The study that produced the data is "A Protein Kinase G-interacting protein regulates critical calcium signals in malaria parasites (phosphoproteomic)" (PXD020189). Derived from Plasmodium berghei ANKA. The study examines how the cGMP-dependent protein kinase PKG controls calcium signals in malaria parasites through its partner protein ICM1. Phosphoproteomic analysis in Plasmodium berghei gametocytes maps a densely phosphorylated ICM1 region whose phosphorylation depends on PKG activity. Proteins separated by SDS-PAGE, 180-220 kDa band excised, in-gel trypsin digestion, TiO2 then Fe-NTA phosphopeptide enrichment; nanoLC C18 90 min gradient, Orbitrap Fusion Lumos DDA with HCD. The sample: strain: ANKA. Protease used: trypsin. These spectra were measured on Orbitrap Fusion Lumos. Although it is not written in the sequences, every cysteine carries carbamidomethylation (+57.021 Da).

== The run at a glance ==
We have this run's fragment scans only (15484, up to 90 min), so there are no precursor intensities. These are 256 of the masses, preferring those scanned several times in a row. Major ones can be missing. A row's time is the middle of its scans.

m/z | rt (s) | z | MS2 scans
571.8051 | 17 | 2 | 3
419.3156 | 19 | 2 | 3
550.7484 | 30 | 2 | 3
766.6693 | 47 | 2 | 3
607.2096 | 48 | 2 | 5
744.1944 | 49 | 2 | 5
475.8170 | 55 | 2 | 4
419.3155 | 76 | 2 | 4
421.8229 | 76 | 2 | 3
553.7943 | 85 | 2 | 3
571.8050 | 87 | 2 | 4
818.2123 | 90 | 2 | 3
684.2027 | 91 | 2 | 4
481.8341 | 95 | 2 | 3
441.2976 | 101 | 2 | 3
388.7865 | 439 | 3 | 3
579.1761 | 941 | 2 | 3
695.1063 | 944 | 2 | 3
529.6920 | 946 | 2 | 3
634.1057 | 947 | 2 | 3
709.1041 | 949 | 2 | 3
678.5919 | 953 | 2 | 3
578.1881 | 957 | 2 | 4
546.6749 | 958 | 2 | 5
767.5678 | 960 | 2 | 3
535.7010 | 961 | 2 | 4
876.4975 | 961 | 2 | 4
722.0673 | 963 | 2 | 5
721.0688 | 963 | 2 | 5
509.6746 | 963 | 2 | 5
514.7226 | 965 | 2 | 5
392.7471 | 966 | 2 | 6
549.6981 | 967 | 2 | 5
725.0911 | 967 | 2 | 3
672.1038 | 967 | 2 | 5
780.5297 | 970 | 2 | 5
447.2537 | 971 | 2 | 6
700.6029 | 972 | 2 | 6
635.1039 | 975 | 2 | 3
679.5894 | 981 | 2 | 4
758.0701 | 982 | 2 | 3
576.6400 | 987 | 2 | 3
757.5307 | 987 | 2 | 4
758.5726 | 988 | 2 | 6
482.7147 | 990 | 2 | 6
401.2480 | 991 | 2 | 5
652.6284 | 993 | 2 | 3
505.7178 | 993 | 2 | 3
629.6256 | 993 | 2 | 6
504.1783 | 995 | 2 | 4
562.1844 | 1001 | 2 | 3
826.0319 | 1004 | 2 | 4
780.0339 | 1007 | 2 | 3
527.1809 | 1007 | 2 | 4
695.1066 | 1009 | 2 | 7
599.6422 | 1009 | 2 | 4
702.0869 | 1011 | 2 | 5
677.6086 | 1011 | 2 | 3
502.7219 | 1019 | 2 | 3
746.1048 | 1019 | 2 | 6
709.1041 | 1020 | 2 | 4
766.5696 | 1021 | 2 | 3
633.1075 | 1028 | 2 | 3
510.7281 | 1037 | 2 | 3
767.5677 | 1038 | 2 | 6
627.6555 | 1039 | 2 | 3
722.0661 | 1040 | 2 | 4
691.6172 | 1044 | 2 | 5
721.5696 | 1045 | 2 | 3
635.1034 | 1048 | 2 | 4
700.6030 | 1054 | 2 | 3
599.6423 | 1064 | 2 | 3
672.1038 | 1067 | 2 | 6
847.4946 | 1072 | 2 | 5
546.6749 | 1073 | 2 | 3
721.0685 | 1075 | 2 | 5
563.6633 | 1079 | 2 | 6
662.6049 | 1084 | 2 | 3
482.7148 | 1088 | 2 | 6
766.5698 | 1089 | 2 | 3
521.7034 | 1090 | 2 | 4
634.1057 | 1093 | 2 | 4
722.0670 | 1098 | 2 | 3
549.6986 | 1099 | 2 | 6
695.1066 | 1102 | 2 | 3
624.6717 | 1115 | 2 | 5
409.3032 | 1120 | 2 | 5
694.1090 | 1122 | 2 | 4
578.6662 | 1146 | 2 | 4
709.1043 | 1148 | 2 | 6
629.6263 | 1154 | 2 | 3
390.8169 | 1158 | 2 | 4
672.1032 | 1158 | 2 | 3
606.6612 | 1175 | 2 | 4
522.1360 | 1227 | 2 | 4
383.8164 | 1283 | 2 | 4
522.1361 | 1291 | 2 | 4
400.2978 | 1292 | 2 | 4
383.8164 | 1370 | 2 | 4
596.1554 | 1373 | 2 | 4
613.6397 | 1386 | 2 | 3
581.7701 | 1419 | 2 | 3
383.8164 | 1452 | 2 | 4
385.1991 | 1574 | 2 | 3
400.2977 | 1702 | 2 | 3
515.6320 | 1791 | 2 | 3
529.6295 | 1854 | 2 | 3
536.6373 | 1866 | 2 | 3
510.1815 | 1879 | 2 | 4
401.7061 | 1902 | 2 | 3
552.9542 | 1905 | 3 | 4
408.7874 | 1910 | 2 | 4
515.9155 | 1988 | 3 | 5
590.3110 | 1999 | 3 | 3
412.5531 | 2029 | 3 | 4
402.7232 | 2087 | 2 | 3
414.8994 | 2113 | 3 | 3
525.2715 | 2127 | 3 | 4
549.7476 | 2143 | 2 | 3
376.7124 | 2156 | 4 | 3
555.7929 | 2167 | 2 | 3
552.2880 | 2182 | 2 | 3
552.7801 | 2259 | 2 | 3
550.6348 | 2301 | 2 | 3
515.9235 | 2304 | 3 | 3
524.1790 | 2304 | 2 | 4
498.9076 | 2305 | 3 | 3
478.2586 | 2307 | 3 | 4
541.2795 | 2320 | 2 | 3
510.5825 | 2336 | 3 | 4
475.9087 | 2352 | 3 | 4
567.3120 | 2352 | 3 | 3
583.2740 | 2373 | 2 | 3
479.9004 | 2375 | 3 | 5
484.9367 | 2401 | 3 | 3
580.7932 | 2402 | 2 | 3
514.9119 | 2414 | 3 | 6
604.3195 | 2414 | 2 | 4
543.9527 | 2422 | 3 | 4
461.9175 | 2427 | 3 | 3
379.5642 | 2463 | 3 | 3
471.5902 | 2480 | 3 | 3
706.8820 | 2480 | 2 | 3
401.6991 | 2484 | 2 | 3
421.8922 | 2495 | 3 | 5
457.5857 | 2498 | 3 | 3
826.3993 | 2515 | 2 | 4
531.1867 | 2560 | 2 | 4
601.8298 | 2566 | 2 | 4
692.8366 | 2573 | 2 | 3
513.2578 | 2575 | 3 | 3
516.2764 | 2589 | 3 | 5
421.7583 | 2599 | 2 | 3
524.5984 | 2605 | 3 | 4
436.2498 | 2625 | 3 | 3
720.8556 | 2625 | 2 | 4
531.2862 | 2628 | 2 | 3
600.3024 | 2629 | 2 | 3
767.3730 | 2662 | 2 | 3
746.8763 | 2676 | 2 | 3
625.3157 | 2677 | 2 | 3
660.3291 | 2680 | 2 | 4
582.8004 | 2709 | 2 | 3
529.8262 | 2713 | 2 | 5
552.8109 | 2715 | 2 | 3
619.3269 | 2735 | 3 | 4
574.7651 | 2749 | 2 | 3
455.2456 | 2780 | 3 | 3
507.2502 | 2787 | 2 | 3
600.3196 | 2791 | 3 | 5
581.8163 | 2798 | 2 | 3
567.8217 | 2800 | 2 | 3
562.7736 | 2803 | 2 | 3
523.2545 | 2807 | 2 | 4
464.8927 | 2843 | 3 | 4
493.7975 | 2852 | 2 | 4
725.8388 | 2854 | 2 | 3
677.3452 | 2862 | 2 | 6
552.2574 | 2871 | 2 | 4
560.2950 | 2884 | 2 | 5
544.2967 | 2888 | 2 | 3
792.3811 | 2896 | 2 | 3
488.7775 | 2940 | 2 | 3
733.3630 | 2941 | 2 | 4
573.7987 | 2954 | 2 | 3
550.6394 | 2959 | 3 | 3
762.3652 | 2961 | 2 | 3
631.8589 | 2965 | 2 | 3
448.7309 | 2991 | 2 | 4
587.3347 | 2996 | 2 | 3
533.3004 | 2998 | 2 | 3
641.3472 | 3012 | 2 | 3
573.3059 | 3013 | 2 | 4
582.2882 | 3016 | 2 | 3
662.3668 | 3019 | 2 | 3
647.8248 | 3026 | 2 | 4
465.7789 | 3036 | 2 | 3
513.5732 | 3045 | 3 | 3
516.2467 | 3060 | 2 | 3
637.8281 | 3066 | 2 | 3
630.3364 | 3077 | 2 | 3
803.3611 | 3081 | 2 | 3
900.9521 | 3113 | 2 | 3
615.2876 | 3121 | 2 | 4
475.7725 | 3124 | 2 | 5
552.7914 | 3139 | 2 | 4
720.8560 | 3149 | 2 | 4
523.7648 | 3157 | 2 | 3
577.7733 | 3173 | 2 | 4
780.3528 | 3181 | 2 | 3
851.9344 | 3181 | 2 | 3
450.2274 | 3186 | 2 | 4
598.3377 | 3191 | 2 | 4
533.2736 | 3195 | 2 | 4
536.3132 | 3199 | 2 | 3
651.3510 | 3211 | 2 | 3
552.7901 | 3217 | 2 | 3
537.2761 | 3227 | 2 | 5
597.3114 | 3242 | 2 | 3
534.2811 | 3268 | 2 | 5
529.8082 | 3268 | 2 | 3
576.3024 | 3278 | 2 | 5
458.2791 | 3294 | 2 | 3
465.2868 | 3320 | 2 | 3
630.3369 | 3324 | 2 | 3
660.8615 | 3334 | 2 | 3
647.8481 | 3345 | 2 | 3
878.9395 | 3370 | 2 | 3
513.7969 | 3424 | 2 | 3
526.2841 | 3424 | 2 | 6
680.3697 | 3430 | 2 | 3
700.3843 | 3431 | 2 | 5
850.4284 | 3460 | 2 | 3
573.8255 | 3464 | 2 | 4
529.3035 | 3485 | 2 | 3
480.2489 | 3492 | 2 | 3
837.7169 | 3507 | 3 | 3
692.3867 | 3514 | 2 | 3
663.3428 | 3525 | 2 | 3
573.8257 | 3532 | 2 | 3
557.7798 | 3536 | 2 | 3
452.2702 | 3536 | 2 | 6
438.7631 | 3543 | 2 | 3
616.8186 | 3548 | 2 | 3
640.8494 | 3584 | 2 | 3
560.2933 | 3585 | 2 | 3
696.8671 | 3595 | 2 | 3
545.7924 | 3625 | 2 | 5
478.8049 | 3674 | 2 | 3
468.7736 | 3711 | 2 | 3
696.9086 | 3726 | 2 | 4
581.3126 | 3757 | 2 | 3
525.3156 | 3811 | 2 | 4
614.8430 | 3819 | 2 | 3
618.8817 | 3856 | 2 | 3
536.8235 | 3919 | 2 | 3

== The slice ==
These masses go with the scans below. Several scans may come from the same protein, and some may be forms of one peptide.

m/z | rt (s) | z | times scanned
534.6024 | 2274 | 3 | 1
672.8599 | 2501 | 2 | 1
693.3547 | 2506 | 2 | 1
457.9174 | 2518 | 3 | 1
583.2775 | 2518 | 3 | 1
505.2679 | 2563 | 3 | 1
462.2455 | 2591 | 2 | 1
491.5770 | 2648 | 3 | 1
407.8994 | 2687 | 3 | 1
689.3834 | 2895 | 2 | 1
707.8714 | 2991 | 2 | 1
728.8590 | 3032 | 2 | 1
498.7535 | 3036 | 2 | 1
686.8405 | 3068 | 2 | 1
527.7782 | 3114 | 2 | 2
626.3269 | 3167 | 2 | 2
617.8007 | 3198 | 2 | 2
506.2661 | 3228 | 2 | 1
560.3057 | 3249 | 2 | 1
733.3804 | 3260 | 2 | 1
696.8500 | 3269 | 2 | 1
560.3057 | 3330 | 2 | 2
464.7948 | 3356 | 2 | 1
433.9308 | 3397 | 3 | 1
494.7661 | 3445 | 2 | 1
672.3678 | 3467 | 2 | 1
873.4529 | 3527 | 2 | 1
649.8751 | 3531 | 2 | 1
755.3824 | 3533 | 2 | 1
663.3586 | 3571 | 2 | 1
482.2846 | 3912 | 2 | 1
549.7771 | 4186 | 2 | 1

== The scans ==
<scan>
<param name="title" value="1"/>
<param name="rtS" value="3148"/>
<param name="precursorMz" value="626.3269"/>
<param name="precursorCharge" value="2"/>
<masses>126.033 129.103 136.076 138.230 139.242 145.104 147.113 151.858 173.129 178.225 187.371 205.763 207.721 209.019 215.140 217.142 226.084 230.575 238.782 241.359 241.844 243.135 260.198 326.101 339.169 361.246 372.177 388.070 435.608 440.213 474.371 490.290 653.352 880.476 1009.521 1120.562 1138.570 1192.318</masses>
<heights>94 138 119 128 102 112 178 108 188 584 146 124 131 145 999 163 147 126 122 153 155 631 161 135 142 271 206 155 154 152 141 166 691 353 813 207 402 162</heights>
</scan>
Interpretation: LEENIYETLK (99%)
Peak assignments:
y1-18: 129.103
imm. Y: 136.076
y1: 147.113
a2: 215.140
b2: 243.135
y2: 260.198
y3: 361.246
b3: 372.177
y4: 490.290
y5: 653.352
y7: 880.476
y8: 1009.521
y9-18: 1120.562
y9: 1138.570

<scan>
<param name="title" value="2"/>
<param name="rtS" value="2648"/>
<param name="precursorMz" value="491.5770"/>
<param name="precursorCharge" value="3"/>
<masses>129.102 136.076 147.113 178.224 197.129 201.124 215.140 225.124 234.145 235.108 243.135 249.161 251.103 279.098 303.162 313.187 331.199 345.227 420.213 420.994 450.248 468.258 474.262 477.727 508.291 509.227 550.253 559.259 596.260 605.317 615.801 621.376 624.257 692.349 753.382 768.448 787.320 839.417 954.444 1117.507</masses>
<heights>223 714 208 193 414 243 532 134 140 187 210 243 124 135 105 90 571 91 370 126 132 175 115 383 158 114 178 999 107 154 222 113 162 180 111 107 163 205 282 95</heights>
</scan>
Interpretation: ELIYDFSHHPSK (99%)
Peak assignments:
y1-18: 129.102
imm. Y: 136.076
y1: 147.113
a2: 215.140
b2-18: 225.124
y2: 234.145
FS internal: 235.108
b2: 243.135
YD-28 internal: 251.103
YD internal: 279.098
y5^2+: 303.162
y3-18: 313.187
y3: 331.199
y7^2+: 420.213
y4-18: 450.248
y4: 468.258
y8^2+: 477.727
FSHH internal: 509.227
y9-18^2+: 550.253
y9^2+: 559.259
y5: 605.317
y10^2+: 615.801
y6: 692.349
y7: 839.417
y8: 954.444
y9: 1117.507

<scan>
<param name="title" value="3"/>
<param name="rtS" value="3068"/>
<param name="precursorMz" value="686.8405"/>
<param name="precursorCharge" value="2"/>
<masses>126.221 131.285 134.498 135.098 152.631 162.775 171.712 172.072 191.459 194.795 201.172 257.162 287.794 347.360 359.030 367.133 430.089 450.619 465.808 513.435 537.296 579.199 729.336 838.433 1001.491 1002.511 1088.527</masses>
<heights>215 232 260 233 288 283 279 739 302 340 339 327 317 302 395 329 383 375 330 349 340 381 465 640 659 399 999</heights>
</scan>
Interpretation: GNISYDSVYNIK (90%)
Peak assignments:
b2: 172.072
a3: 257.162
y4: 537.296
y7: 838.433
y8: 1001.491
y9: 1088.527

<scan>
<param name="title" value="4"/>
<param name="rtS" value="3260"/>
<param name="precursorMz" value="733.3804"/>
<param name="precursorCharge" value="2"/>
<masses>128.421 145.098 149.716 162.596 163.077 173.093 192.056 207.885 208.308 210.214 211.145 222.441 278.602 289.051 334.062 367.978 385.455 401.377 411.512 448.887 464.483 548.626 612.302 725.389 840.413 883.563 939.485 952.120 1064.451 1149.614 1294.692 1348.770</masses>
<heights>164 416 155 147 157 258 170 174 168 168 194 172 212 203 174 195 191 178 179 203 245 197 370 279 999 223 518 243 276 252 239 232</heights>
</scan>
Interpretation: TASGPLVDISNTYK (90%)
Peak assignments:
a2: 145.098
b2: 173.093
y5: 612.302
y6: 725.389
y7: 840.413
y8: 939.485
y10: 1149.614

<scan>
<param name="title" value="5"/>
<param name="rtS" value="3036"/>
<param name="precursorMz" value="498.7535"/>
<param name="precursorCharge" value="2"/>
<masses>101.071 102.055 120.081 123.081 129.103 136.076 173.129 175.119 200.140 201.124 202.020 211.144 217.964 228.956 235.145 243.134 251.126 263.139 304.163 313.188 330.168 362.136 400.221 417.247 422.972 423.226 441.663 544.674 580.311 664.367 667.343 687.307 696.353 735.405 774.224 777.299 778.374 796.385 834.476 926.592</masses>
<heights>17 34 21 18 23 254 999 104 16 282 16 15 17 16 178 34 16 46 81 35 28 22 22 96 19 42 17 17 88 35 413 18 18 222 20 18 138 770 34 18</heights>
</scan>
Interpretation: SLESYLER (99%)
Peak assignments:
imm. E: 102.055
imm. Y: 136.076
a2: 173.129
y1: 175.119
b2: 201.124
LE internal: 243.134
y2: 304.163
b3: 330.168
y3-17: 400.221
y3: 417.247
y4: 580.311
y5: 667.343
y6-18: 778.374
y6: 796.385

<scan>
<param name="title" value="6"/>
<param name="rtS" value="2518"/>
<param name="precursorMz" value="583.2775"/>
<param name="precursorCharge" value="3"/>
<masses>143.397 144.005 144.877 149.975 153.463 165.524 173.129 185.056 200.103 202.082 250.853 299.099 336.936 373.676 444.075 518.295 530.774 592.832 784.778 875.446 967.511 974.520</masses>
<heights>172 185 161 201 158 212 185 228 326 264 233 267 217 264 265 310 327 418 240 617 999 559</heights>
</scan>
Interpretation: SNDCSPIVEIDKENK (90%)
Peak assignments:
b2-17: 185.056
b2: 202.082
b3-18: 299.099
y4: 518.295
y10^2+: 592.832
y7: 875.446
y8: 974.520

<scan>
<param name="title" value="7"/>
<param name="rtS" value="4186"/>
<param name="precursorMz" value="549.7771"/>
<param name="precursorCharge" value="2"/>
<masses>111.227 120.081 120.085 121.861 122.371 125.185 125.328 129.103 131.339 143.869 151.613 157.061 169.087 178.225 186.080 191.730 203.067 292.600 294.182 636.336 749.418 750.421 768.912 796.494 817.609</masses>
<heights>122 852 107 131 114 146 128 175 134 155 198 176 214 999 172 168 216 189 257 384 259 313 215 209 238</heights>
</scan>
Interpretation: SDFIDNIFK (99%)
Peak assignments:
imm. F: 120.081
y1-18: 129.103
b2: 203.067
y2: 294.182
y5: 636.336
y6: 749.418

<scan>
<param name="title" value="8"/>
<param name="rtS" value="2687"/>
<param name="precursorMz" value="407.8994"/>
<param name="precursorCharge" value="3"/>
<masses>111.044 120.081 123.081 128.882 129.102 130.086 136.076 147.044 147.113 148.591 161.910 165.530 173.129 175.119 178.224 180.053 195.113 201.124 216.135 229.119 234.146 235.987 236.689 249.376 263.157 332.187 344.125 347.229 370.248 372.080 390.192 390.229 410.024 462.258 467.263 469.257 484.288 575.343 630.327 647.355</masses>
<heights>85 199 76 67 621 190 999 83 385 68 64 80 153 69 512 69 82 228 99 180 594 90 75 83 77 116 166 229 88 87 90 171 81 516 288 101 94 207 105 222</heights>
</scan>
Interpretation: KLQNYIDLSK (99%)
Peak assignments:
y1-18: 129.102
y1-17: 130.086
imm. Y: 136.076
y1: 147.113
LS-28 internal: 173.129
LS internal: 201.124
y2-18: 216.135
ID internal: 229.119
y2: 234.146
y3: 347.229
b3: 370.248
y4: 462.258
b4-17: 467.263
b4: 484.288
y5: 575.343
b5-17: 630.327
b5: 647.355

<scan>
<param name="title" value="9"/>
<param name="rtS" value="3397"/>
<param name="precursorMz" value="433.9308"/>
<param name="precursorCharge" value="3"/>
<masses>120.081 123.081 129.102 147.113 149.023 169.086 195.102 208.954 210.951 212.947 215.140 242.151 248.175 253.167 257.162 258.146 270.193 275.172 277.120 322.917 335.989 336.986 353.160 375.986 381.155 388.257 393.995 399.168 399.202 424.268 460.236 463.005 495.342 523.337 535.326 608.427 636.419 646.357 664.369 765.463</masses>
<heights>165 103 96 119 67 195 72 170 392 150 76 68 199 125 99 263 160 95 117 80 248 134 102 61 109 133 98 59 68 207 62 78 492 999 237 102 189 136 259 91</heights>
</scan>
Interpretation: LRPGVIEFLQK (99%)
Peak assignments:
imm. F: 120.081
y1-18: 129.102
y1: 147.113
LQ internal: 242.151
b2-17: 253.167
y2-18: 257.162
y2-17: 258.146
b2: 270.193
y2: 275.172
EF internal: 277.120
y3: 388.257
b4: 424.268
a5: 495.342
b5: 523.337
y4: 535.326
a6: 608.427
b6: 636.419
y5-18: 646.357
y5: 664.369
b7: 765.463

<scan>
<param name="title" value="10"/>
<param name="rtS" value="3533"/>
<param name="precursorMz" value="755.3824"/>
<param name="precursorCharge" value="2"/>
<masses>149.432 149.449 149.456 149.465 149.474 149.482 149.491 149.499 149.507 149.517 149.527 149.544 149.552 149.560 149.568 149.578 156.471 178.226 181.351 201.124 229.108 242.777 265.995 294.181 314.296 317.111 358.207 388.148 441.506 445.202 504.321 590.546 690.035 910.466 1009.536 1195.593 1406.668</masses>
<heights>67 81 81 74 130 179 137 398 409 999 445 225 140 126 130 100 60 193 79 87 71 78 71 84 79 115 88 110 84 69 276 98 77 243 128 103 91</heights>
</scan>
Interpretation: ISNDAVENYPLFK (99%)
Peak assignments:
b2: 201.124
y2: 294.181
y4: 504.321
y7: 910.466
y8: 1009.536
y10: 1195.593

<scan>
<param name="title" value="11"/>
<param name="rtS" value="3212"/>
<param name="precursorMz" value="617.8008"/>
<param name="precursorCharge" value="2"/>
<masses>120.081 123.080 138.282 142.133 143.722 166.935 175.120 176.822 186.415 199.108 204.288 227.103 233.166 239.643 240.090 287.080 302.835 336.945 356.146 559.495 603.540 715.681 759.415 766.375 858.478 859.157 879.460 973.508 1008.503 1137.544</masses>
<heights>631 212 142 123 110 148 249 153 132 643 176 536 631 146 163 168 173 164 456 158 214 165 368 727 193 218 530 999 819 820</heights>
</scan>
Interpretation: PEEISEDFIR (99%)
Peak assignments:
imm. F: 120.081
y1: 175.120
a2: 199.108
b2: 227.103
b3: 356.146
y6: 766.375
y7: 879.460
y8: 1008.503
y9: 1137.544

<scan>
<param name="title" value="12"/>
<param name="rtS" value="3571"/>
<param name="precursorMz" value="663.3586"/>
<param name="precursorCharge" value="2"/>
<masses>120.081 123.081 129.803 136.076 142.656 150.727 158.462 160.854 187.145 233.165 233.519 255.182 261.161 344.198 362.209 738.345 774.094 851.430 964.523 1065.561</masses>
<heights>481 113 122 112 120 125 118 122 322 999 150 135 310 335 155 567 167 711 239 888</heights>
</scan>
Interpretation: FITILYNNAEK (90%)
Peak assignments:
imm. F: 120.081
imm. Y: 136.076
a2: 233.165
b2: 261.161
b3-18: 344.198
b3: 362.209
y6: 738.345
y7: 851.430
y8: 964.523
y9: 1065.561

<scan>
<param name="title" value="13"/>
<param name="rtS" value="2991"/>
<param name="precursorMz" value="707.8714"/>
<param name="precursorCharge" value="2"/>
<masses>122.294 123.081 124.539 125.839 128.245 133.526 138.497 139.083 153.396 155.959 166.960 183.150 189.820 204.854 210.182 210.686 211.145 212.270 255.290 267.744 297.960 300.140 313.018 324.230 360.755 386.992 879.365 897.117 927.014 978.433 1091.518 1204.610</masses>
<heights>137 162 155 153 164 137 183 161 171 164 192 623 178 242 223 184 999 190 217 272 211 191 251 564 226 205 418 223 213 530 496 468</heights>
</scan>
Interpretation: PLIIVNTNECNK (90%)
Peak assignments:
a2: 183.150
b2: 211.145
b3: 324.230
y7: 879.365
y8: 978.433
y9: 1091.518
y10: 1204.610

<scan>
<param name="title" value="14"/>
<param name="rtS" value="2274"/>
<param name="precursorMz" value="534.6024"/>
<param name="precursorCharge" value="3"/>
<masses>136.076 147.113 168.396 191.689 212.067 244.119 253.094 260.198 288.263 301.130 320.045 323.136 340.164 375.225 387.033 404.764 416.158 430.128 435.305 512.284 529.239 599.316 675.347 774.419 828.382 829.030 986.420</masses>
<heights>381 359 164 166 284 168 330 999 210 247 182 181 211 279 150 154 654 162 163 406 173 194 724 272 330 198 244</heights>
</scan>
Interpretation: NNKLENDVYHDIK (99%)
Peak assignments:
imm. Y: 136.076
y1: 147.113
b2-17: 212.067
HD internal: 253.094
y2: 260.198
YH internal: 301.130
b3-17: 340.164
y3: 375.225
YHD internal: 416.158
y4: 512.284
YHDI internal: 529.239
b5: 599.316
y5: 675.347
y6: 774.419
b7: 828.382

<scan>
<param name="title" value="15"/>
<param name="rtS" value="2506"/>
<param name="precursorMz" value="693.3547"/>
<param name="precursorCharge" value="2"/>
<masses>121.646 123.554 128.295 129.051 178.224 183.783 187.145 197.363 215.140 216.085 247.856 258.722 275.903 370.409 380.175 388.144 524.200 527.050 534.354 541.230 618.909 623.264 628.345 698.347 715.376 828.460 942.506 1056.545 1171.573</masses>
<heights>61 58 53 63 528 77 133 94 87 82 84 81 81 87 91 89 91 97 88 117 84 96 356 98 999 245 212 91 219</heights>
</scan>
Interpretation: ITDNNISPIENR (99%)
Peak assignments:
a2: 187.145
b2: 215.140
b5-17: 541.230
y5: 628.345
y6-17: 698.347
y6: 715.376
y7: 828.460
y8: 942.506
y9: 1056.545
y10: 1171.573

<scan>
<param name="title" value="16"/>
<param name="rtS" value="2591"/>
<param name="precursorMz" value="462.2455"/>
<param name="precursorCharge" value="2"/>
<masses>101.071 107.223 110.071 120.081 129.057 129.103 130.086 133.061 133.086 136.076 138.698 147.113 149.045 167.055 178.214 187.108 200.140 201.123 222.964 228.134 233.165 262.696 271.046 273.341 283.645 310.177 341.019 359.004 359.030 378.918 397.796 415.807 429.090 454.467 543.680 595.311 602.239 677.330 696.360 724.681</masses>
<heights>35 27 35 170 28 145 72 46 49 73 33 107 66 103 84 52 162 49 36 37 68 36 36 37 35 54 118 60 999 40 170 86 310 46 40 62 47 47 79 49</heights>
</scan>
Interpretation: NLTDGIYK (70%)
Peak assignments:
y1-18: 129.103
y1-17: 130.086
imm. Y: 136.076
y1: 147.113
a2: 200.140
b2: 228.134
y2: 310.177
y5: 595.311
y6: 696.360

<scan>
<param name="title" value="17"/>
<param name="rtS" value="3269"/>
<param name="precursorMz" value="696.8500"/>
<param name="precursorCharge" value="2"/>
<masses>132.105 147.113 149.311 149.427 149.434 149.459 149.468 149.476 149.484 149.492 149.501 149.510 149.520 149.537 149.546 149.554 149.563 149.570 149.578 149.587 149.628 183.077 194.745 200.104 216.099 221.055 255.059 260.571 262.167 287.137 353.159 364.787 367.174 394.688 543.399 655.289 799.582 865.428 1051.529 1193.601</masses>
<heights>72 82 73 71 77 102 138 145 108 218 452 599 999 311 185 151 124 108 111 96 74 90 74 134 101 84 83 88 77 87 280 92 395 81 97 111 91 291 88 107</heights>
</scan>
Interpretation: AQSQLPIFSCNK (90%)
Peak assignments:
y1: 147.113
b2-17: 183.077
b2: 200.104
b3: 287.137
y5: 655.289
y7: 865.428
y10: 1193.601

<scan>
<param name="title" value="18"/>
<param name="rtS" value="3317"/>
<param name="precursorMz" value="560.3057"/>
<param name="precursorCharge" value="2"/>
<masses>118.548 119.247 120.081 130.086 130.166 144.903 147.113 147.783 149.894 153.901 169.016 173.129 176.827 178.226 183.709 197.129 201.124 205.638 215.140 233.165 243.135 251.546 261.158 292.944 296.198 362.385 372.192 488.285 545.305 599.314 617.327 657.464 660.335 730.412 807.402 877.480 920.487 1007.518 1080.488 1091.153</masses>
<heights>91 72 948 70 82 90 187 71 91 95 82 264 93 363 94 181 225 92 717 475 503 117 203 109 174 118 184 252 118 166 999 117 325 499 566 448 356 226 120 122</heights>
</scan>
Interpretation: ELFIENNLK (95%)
Peak assignments:
imm. F: 120.081
y1-17: 130.086
y1: 147.113
a2: 215.140
b2: 243.135
b3-18: 372.192
y4: 488.285
y5-18: 599.314
y5: 617.327
y6: 730.412
y7: 877.480
Another precursor seems to contribute: LSIFDNAVNK, 2+, precursor 560.80. Ions: b2 201.124, y2 261.158, y5 545.305, y6 660.335, y7 807.402, y8 920.487, y9 1007.518

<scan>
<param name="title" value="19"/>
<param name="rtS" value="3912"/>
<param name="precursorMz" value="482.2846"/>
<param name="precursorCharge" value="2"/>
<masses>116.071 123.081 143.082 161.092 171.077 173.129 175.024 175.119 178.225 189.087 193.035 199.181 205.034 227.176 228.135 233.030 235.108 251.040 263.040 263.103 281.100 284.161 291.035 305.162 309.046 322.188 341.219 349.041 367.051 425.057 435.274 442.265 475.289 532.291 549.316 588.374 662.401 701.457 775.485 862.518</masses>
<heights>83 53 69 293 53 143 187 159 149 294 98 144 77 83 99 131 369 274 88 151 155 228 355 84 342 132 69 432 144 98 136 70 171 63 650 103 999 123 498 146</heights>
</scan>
Interpretation: TSIINIFR (99%)
Peak assignments:
a2: 161.092
b2-18: 171.077
y1: 175.119
b2: 189.087
II-28 internal: 199.181
II internal: 227.176
IN internal: 228.135
b3-18: 284.161
y2-17: 305.162
y2: 322.188
IIN internal: 341.219
y3: 435.274
y4-17: 532.291
y4: 549.316
y5: 662.401
y6: 775.485
y7: 862.518

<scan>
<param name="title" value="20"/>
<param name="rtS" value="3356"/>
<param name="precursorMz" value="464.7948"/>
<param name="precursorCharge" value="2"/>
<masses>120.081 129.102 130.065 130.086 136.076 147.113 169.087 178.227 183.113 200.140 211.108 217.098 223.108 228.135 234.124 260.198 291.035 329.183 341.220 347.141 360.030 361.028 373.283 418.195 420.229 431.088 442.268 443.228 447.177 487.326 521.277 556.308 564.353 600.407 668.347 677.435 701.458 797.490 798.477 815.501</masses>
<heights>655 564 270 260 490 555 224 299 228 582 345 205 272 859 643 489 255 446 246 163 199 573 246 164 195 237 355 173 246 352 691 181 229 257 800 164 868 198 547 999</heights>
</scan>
Interpretation: INTLNLLK (98%)
Peak assignments:
y1-18: 129.102
y1-17: 130.086
y1: 147.113
a2: 200.140
b2-17: 211.108
b2: 228.135
y2: 260.198
b3: 329.183
LNL internal: 341.220
y3: 373.283
b4: 442.268
NTLN internal: 443.228
y4: 487.326
b5: 556.308
y5: 600.407
y6: 701.458
y7-18: 797.490
y7-17: 798.477
y7: 815.501

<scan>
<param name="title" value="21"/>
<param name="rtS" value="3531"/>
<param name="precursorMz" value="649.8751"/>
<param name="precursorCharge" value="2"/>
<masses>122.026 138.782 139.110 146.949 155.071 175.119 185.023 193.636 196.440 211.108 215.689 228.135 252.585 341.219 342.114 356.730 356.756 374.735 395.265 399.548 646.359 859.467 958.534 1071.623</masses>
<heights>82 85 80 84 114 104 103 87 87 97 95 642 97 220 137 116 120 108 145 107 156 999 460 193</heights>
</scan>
Interpretation: LNLVNVQTELR (99%)
Peak assignments:
y1: 175.119
b2-17: 211.108
b2: 228.135
b3: 341.219
y5: 646.359
y7: 859.467
y8: 958.534
y9: 1071.623

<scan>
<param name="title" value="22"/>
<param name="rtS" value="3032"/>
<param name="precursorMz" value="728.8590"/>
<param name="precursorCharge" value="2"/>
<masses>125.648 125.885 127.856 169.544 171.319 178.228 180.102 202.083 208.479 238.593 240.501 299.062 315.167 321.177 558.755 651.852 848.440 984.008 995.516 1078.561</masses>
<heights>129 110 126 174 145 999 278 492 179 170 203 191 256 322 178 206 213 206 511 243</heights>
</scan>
Interpretation: SNLM[+15.9949]FNSVNISSK (90%)
Peak assignments:
b2: 202.083
b3: 315.167
y3: 321.177
y8: 848.440
y9: 995.516

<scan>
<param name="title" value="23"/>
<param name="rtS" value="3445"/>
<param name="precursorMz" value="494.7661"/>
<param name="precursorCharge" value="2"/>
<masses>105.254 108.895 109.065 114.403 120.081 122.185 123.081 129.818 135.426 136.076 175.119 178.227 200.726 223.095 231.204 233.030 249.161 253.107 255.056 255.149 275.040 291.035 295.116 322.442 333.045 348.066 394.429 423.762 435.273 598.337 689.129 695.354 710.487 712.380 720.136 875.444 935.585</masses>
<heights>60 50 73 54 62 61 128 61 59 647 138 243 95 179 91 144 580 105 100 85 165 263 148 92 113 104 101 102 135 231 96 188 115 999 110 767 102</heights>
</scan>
Interpretation: IYNYFLR (95%)
Peak assignments:
imm. F: 120.081
imm. Y: 136.076
y1: 175.119
a2: 249.161
y3: 435.273
y4: 598.337
y5-17: 695.354
y5: 712.380
y6: 875.444

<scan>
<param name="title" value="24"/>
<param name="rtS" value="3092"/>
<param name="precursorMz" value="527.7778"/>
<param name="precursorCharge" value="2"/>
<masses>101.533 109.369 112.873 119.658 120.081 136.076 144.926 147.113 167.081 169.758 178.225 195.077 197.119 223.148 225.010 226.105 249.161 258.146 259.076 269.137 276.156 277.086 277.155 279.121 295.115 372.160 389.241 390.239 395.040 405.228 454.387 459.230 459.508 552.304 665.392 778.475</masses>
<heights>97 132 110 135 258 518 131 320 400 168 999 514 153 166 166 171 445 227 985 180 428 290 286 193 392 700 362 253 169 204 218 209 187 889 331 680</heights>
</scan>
Interpretation: EM[+15.9949]LLYIEK (99%)
Peak assignments:
imm. Y: 136.076
y1: 147.113
LY-28 internal: 249.161
y2-18: 258.146
b2-18: 259.076
y2: 276.156
b2: 277.086
LY internal: 277.155
b3-18: 372.160
y3: 389.241
LLY internal: 390.239
y4: 552.304
y5: 665.392
y6: 778.475

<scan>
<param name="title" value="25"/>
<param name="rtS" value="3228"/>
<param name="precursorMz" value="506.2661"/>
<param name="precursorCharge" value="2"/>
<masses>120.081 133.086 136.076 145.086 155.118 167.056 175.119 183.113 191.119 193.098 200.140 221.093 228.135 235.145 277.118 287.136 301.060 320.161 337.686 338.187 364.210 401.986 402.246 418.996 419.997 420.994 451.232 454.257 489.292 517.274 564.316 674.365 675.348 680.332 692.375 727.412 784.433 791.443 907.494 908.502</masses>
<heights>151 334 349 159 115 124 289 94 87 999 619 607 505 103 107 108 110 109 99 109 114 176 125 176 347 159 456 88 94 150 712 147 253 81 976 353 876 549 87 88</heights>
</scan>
Interpretation: GYVQIFER (99%)
Peak assignments:
imm. F: 120.081
imm. Y: 136.076
y1: 175.119
a2: 193.098
b2: 221.093
FE internal: 277.118
y2-17: 287.136
b3: 320.161
y5-18^2+: 337.686
y3: 451.232
y4: 564.316
y5-18: 674.365
y5-17: 675.348
y5: 692.375
y6: 791.443
Another precursor seems to contribute: NLGPLDNLR, 2+, precursor 506.28. Ions: b2 228.135, y3 402.246, y4 517.274, y6 727.412, y7 784.433

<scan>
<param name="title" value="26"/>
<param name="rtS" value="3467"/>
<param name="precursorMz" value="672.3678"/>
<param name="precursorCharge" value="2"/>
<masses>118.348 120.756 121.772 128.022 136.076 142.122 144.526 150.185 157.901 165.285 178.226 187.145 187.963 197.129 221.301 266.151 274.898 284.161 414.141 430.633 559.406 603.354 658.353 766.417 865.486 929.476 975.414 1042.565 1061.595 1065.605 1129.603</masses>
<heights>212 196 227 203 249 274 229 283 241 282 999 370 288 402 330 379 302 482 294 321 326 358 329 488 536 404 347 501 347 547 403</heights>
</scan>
Interpretation: LTSLYYM[+15.9949]PIVK (98%)
Peak assignments:
imm. Y: 136.076
a2: 187.145
b2-18: 197.129
b3-18: 284.161
y5: 603.354
y6: 766.417
y7-64: 865.486
y7: 929.476
y8: 1042.565
y9-64: 1065.605
y9: 1129.603

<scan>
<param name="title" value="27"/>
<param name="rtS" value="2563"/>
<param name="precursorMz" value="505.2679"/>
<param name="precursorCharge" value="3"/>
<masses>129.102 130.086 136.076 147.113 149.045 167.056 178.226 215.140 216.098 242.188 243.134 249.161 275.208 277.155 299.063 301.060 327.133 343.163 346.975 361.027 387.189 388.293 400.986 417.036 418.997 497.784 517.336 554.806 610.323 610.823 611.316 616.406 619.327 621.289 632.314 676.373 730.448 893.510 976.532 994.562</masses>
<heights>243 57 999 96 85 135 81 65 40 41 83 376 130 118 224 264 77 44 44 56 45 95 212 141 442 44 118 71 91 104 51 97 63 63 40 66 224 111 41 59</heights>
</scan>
Interpretation: YLENTYNVEIKK (99%)
Peak assignments:
y1-18: 129.102
y1-17: 130.086
imm. Y: 136.076
y1: 147.113
LE-28 internal: 215.140
NT internal: 216.098
IK internal: 242.188
LE internal: 243.134
a2: 249.161
y2: 275.208
b2: 277.155
NVE internal: 343.163
y3: 388.293
y8^2+: 497.784
y4: 517.336
y9^2+: 554.806
y10-18^2+: 610.323
y10-18^2+ isotope: 610.823
y5: 616.406
y10^2+: 619.327
b5: 621.289
y6: 730.448
y7: 893.510
y8: 994.562

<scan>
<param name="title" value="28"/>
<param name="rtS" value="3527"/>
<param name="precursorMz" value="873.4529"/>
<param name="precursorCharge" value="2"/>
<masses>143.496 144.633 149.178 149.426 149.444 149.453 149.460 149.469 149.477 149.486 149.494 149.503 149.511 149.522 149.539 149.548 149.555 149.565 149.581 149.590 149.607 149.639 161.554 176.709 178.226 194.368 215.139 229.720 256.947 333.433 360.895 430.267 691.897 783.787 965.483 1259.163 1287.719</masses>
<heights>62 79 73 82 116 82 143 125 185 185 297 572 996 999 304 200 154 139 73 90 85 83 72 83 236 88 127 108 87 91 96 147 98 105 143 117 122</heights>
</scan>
Interpretation: EITDPIISSTVCPVSK (60%)
Peak assignments:
a2: 215.139
y4: 430.267
y12: 1287.719

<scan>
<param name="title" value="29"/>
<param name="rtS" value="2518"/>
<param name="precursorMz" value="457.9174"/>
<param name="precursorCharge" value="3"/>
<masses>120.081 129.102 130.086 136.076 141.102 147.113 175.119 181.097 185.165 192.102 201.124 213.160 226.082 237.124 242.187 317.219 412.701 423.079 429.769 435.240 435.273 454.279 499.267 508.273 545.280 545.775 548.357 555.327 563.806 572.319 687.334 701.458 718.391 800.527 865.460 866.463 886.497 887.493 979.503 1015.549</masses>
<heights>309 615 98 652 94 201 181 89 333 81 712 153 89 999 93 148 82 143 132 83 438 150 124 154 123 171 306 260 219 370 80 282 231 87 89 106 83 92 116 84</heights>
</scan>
Interpretation: DIKESNHIFLR (99%)
Peak assignments:
imm. F: 120.081
y1: 175.119
a2: 201.124
b7^2+: 412.701
y7-17^2+: 435.240
y3: 435.273
y8-18^2+: 499.267
y8^2+: 508.273
y4: 548.357
y9-17^2+: 563.806
y9^2+: 572.319
b6: 687.334
y7: 886.497
y7 isotope: 887.493
y8: 1015.549
Another precursor seems to contribute: TYQNFYTHGLK, 3+, precursor 457.89. Ions: y1 147.113, y3 317.219, y4 454.279, y5 555.327, y6 718.391, y7 865.460, y8 979.503

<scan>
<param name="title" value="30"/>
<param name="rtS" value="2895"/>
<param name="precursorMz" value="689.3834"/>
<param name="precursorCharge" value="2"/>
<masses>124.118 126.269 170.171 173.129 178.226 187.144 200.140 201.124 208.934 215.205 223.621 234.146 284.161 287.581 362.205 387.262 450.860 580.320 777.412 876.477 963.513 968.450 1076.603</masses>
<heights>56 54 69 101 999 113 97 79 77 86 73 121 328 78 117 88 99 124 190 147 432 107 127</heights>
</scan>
Interpretation: LSTLSVTNSIQSK (99%)
Peak assignments:
a2: 173.129
b2: 201.124
y2: 234.146
b3-18: 284.161
y3: 362.205
y11-18^2+: 580.320
y7: 777.412
y8: 876.477
y9: 963.513
y10: 1076.603

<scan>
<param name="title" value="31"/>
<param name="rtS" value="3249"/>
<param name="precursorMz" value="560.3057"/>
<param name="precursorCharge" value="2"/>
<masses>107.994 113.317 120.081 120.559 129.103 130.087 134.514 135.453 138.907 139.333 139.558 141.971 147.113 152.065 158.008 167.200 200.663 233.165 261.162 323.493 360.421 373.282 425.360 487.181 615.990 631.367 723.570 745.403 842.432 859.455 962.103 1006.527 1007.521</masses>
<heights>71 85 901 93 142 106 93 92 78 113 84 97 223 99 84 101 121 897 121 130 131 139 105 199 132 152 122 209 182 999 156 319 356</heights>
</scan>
Interpretation: LFNNEELLK (99%)
Peak assignments:
imm. F: 120.081
y1-18: 129.103
y1-17: 130.087
y1: 147.113
a2: 233.165
b2: 261.162
y3: 373.282
NNEE internal: 487.181
y5: 631.367
y7-17: 842.432
y7: 859.455
y8: 1006.527

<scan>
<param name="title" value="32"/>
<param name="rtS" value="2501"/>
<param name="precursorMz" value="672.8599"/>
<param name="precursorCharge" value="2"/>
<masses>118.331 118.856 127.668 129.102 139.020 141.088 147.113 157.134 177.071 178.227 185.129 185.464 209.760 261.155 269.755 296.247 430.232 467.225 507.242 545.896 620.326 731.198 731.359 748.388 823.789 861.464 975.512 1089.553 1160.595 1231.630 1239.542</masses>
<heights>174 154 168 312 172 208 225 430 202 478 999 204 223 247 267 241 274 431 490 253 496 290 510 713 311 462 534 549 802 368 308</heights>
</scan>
Interpretation: IAANNIQLSGTDK (99%)
Peak assignments:
y1-18: 129.102
y1: 147.113
a2: 157.134
b2: 185.129
b5-17: 467.225
y5: 507.242
y6: 620.326
y7-17: 731.359
y7: 748.388
y8: 861.464
y9: 975.512
y10: 1089.553
y11: 1160.595
y12: 1231.630

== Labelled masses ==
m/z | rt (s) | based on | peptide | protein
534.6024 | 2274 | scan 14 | NNKLENDVYHDIK | protein-serine/threonine phosphatase (A0A509AN84)
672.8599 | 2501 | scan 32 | IAANNIQLSGTDK | Dynein beta chain, putative (A0A509ANT6)
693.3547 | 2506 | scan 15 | ITDNNISPIENR | Uncharacterized protein (A0A509AU54)
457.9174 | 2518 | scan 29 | DIKESNHIFLR | protein-serine/threonine phosphatase (A0A509AN84)
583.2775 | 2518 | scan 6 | SNDCSPIVEIDKENK | Uncharacterized protein (A0A509AU54)
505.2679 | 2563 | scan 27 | YLENTYNVEIKK | Dynein beta chain, putative (A0A509ANT6)
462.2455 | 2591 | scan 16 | NLTDGIYK (uncertain) | Dynein beta chain, putative (A0A509ANT6), if the peptide is right
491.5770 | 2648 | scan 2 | ELIYDFSHHPSK | Dynein beta chain, putative (A0A509ANT6)
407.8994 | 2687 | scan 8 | KLQNYIDLSK | Dynein beta chain, putative (A0A509ANT6)
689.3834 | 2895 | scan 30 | LSTLSVTNSIQSK | Dynein beta chain, putative (A0A509ANT6)
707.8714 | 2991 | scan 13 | PLIIVNTNECNK | Dynein beta chain, putative (A0A509ANT6)
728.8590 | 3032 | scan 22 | SNLM[+15.9949]FNSVNISSK | Uncharacterized protein (A0A509AU54)
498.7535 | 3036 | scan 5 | SLESYLER | Dynein beta chain, putative (A0A509ANT6)
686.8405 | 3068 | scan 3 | GNISYDSVYNIK | Dynein beta chain, putative (A0A509ANT6)
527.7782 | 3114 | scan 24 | EM[+15.9949]LLYIEK | Dynein beta chain, putative (A0A509ANT6)
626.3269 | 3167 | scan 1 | LEENIYETLK | Dynein beta chain, putative (A0A509ANT6)
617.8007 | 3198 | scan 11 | PEEISEDFIR | Dynein beta chain, putative (A0A509ANT6)
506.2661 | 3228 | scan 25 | GYVQIFER | Dynein beta chain, putative (A0A509ANT6)
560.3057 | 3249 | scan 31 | LFNNEELLK | Uncharacterized protein (A0A509AU54)
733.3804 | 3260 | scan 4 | TASGPLVDISNTYK | Dynein beta chain, putative (A0A509ANT6)
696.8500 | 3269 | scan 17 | AQSQLPIFSCNK | Uncharacterized protein (A0A509AU54)
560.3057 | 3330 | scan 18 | ELFIENNLK | Dynein beta chain, putative (A0A509ANT6)
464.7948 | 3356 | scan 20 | INTLNLLK | protein-serine/threonine phosphatase (A0A509AN84)
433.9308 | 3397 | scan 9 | LRPGVIEFLQK | protein-serine/threonine phosphatase (A0A509AN84)
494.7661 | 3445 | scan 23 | IYNYFLR | protein-serine/threonine phosphatase (A0A509AN84)
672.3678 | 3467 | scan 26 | LTSLYYM[+15.9949]PIVK | Dynein beta chain, putative (A0A509ANT6)
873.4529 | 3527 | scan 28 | EITDPIISSTVCPVSK (uncertain) | Dynein beta chain, putative (A0A509ANT6), if the peptide is right
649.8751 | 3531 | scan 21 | LNLVNVQTELR | Dynein beta chain, putative (A0A509ANT6)
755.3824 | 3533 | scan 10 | ISNDAVENYPLFK | Dynein beta chain, putative (A0A509ANT6)
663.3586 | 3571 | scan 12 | FITILYNNAEK | Dynein beta chain, putative (A0A509ANT6)
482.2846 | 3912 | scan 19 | TSIINIFR | Dynein beta chain, putative (A0A509ANT6)
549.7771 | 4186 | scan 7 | SDFIDNIFK | protein-serine/threonine phosphatase (A0A509AN84)

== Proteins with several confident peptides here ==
- Scans 1, 2, 3, 4, 5, 8, 10, 11, 12, 13, 18, 19, 21, 24, 25, 26, 27, 30 and 32: 19 peptides of Dynein beta chain, putative (PBANKA_1329200, A0A509ANT6). These scans cover residues 2-11, 164-184, 335-344, 588-598, 657-668, 837-844, 887-899, 909-920, 1501-1520, 1668-1675, 1737-1748, 1827-1847, 2810-2817, 2863-2874 and 2944-2970 of its 6471 residues. Scans 16 and 28 may belong here too.
- Scans 6, 15, 17, 22 and 31: 5 peptides of Uncharacterized protein (PBANKA_1417900, A0A509AU54). These scans cover residues 259-271, 338-364, 608-619 and 945-953 of its 1052 residues.
- Scans 7, 9, 14, 20, 23 and 29: 6 peptides of protein-serine/threonine phosphatase (PBANKA_1211100, A0A509AN84). These scans cover residues 133-143, 361-373, 386-393, 438-448, 1143-1149 and 1182-1190 of its 1263 residues.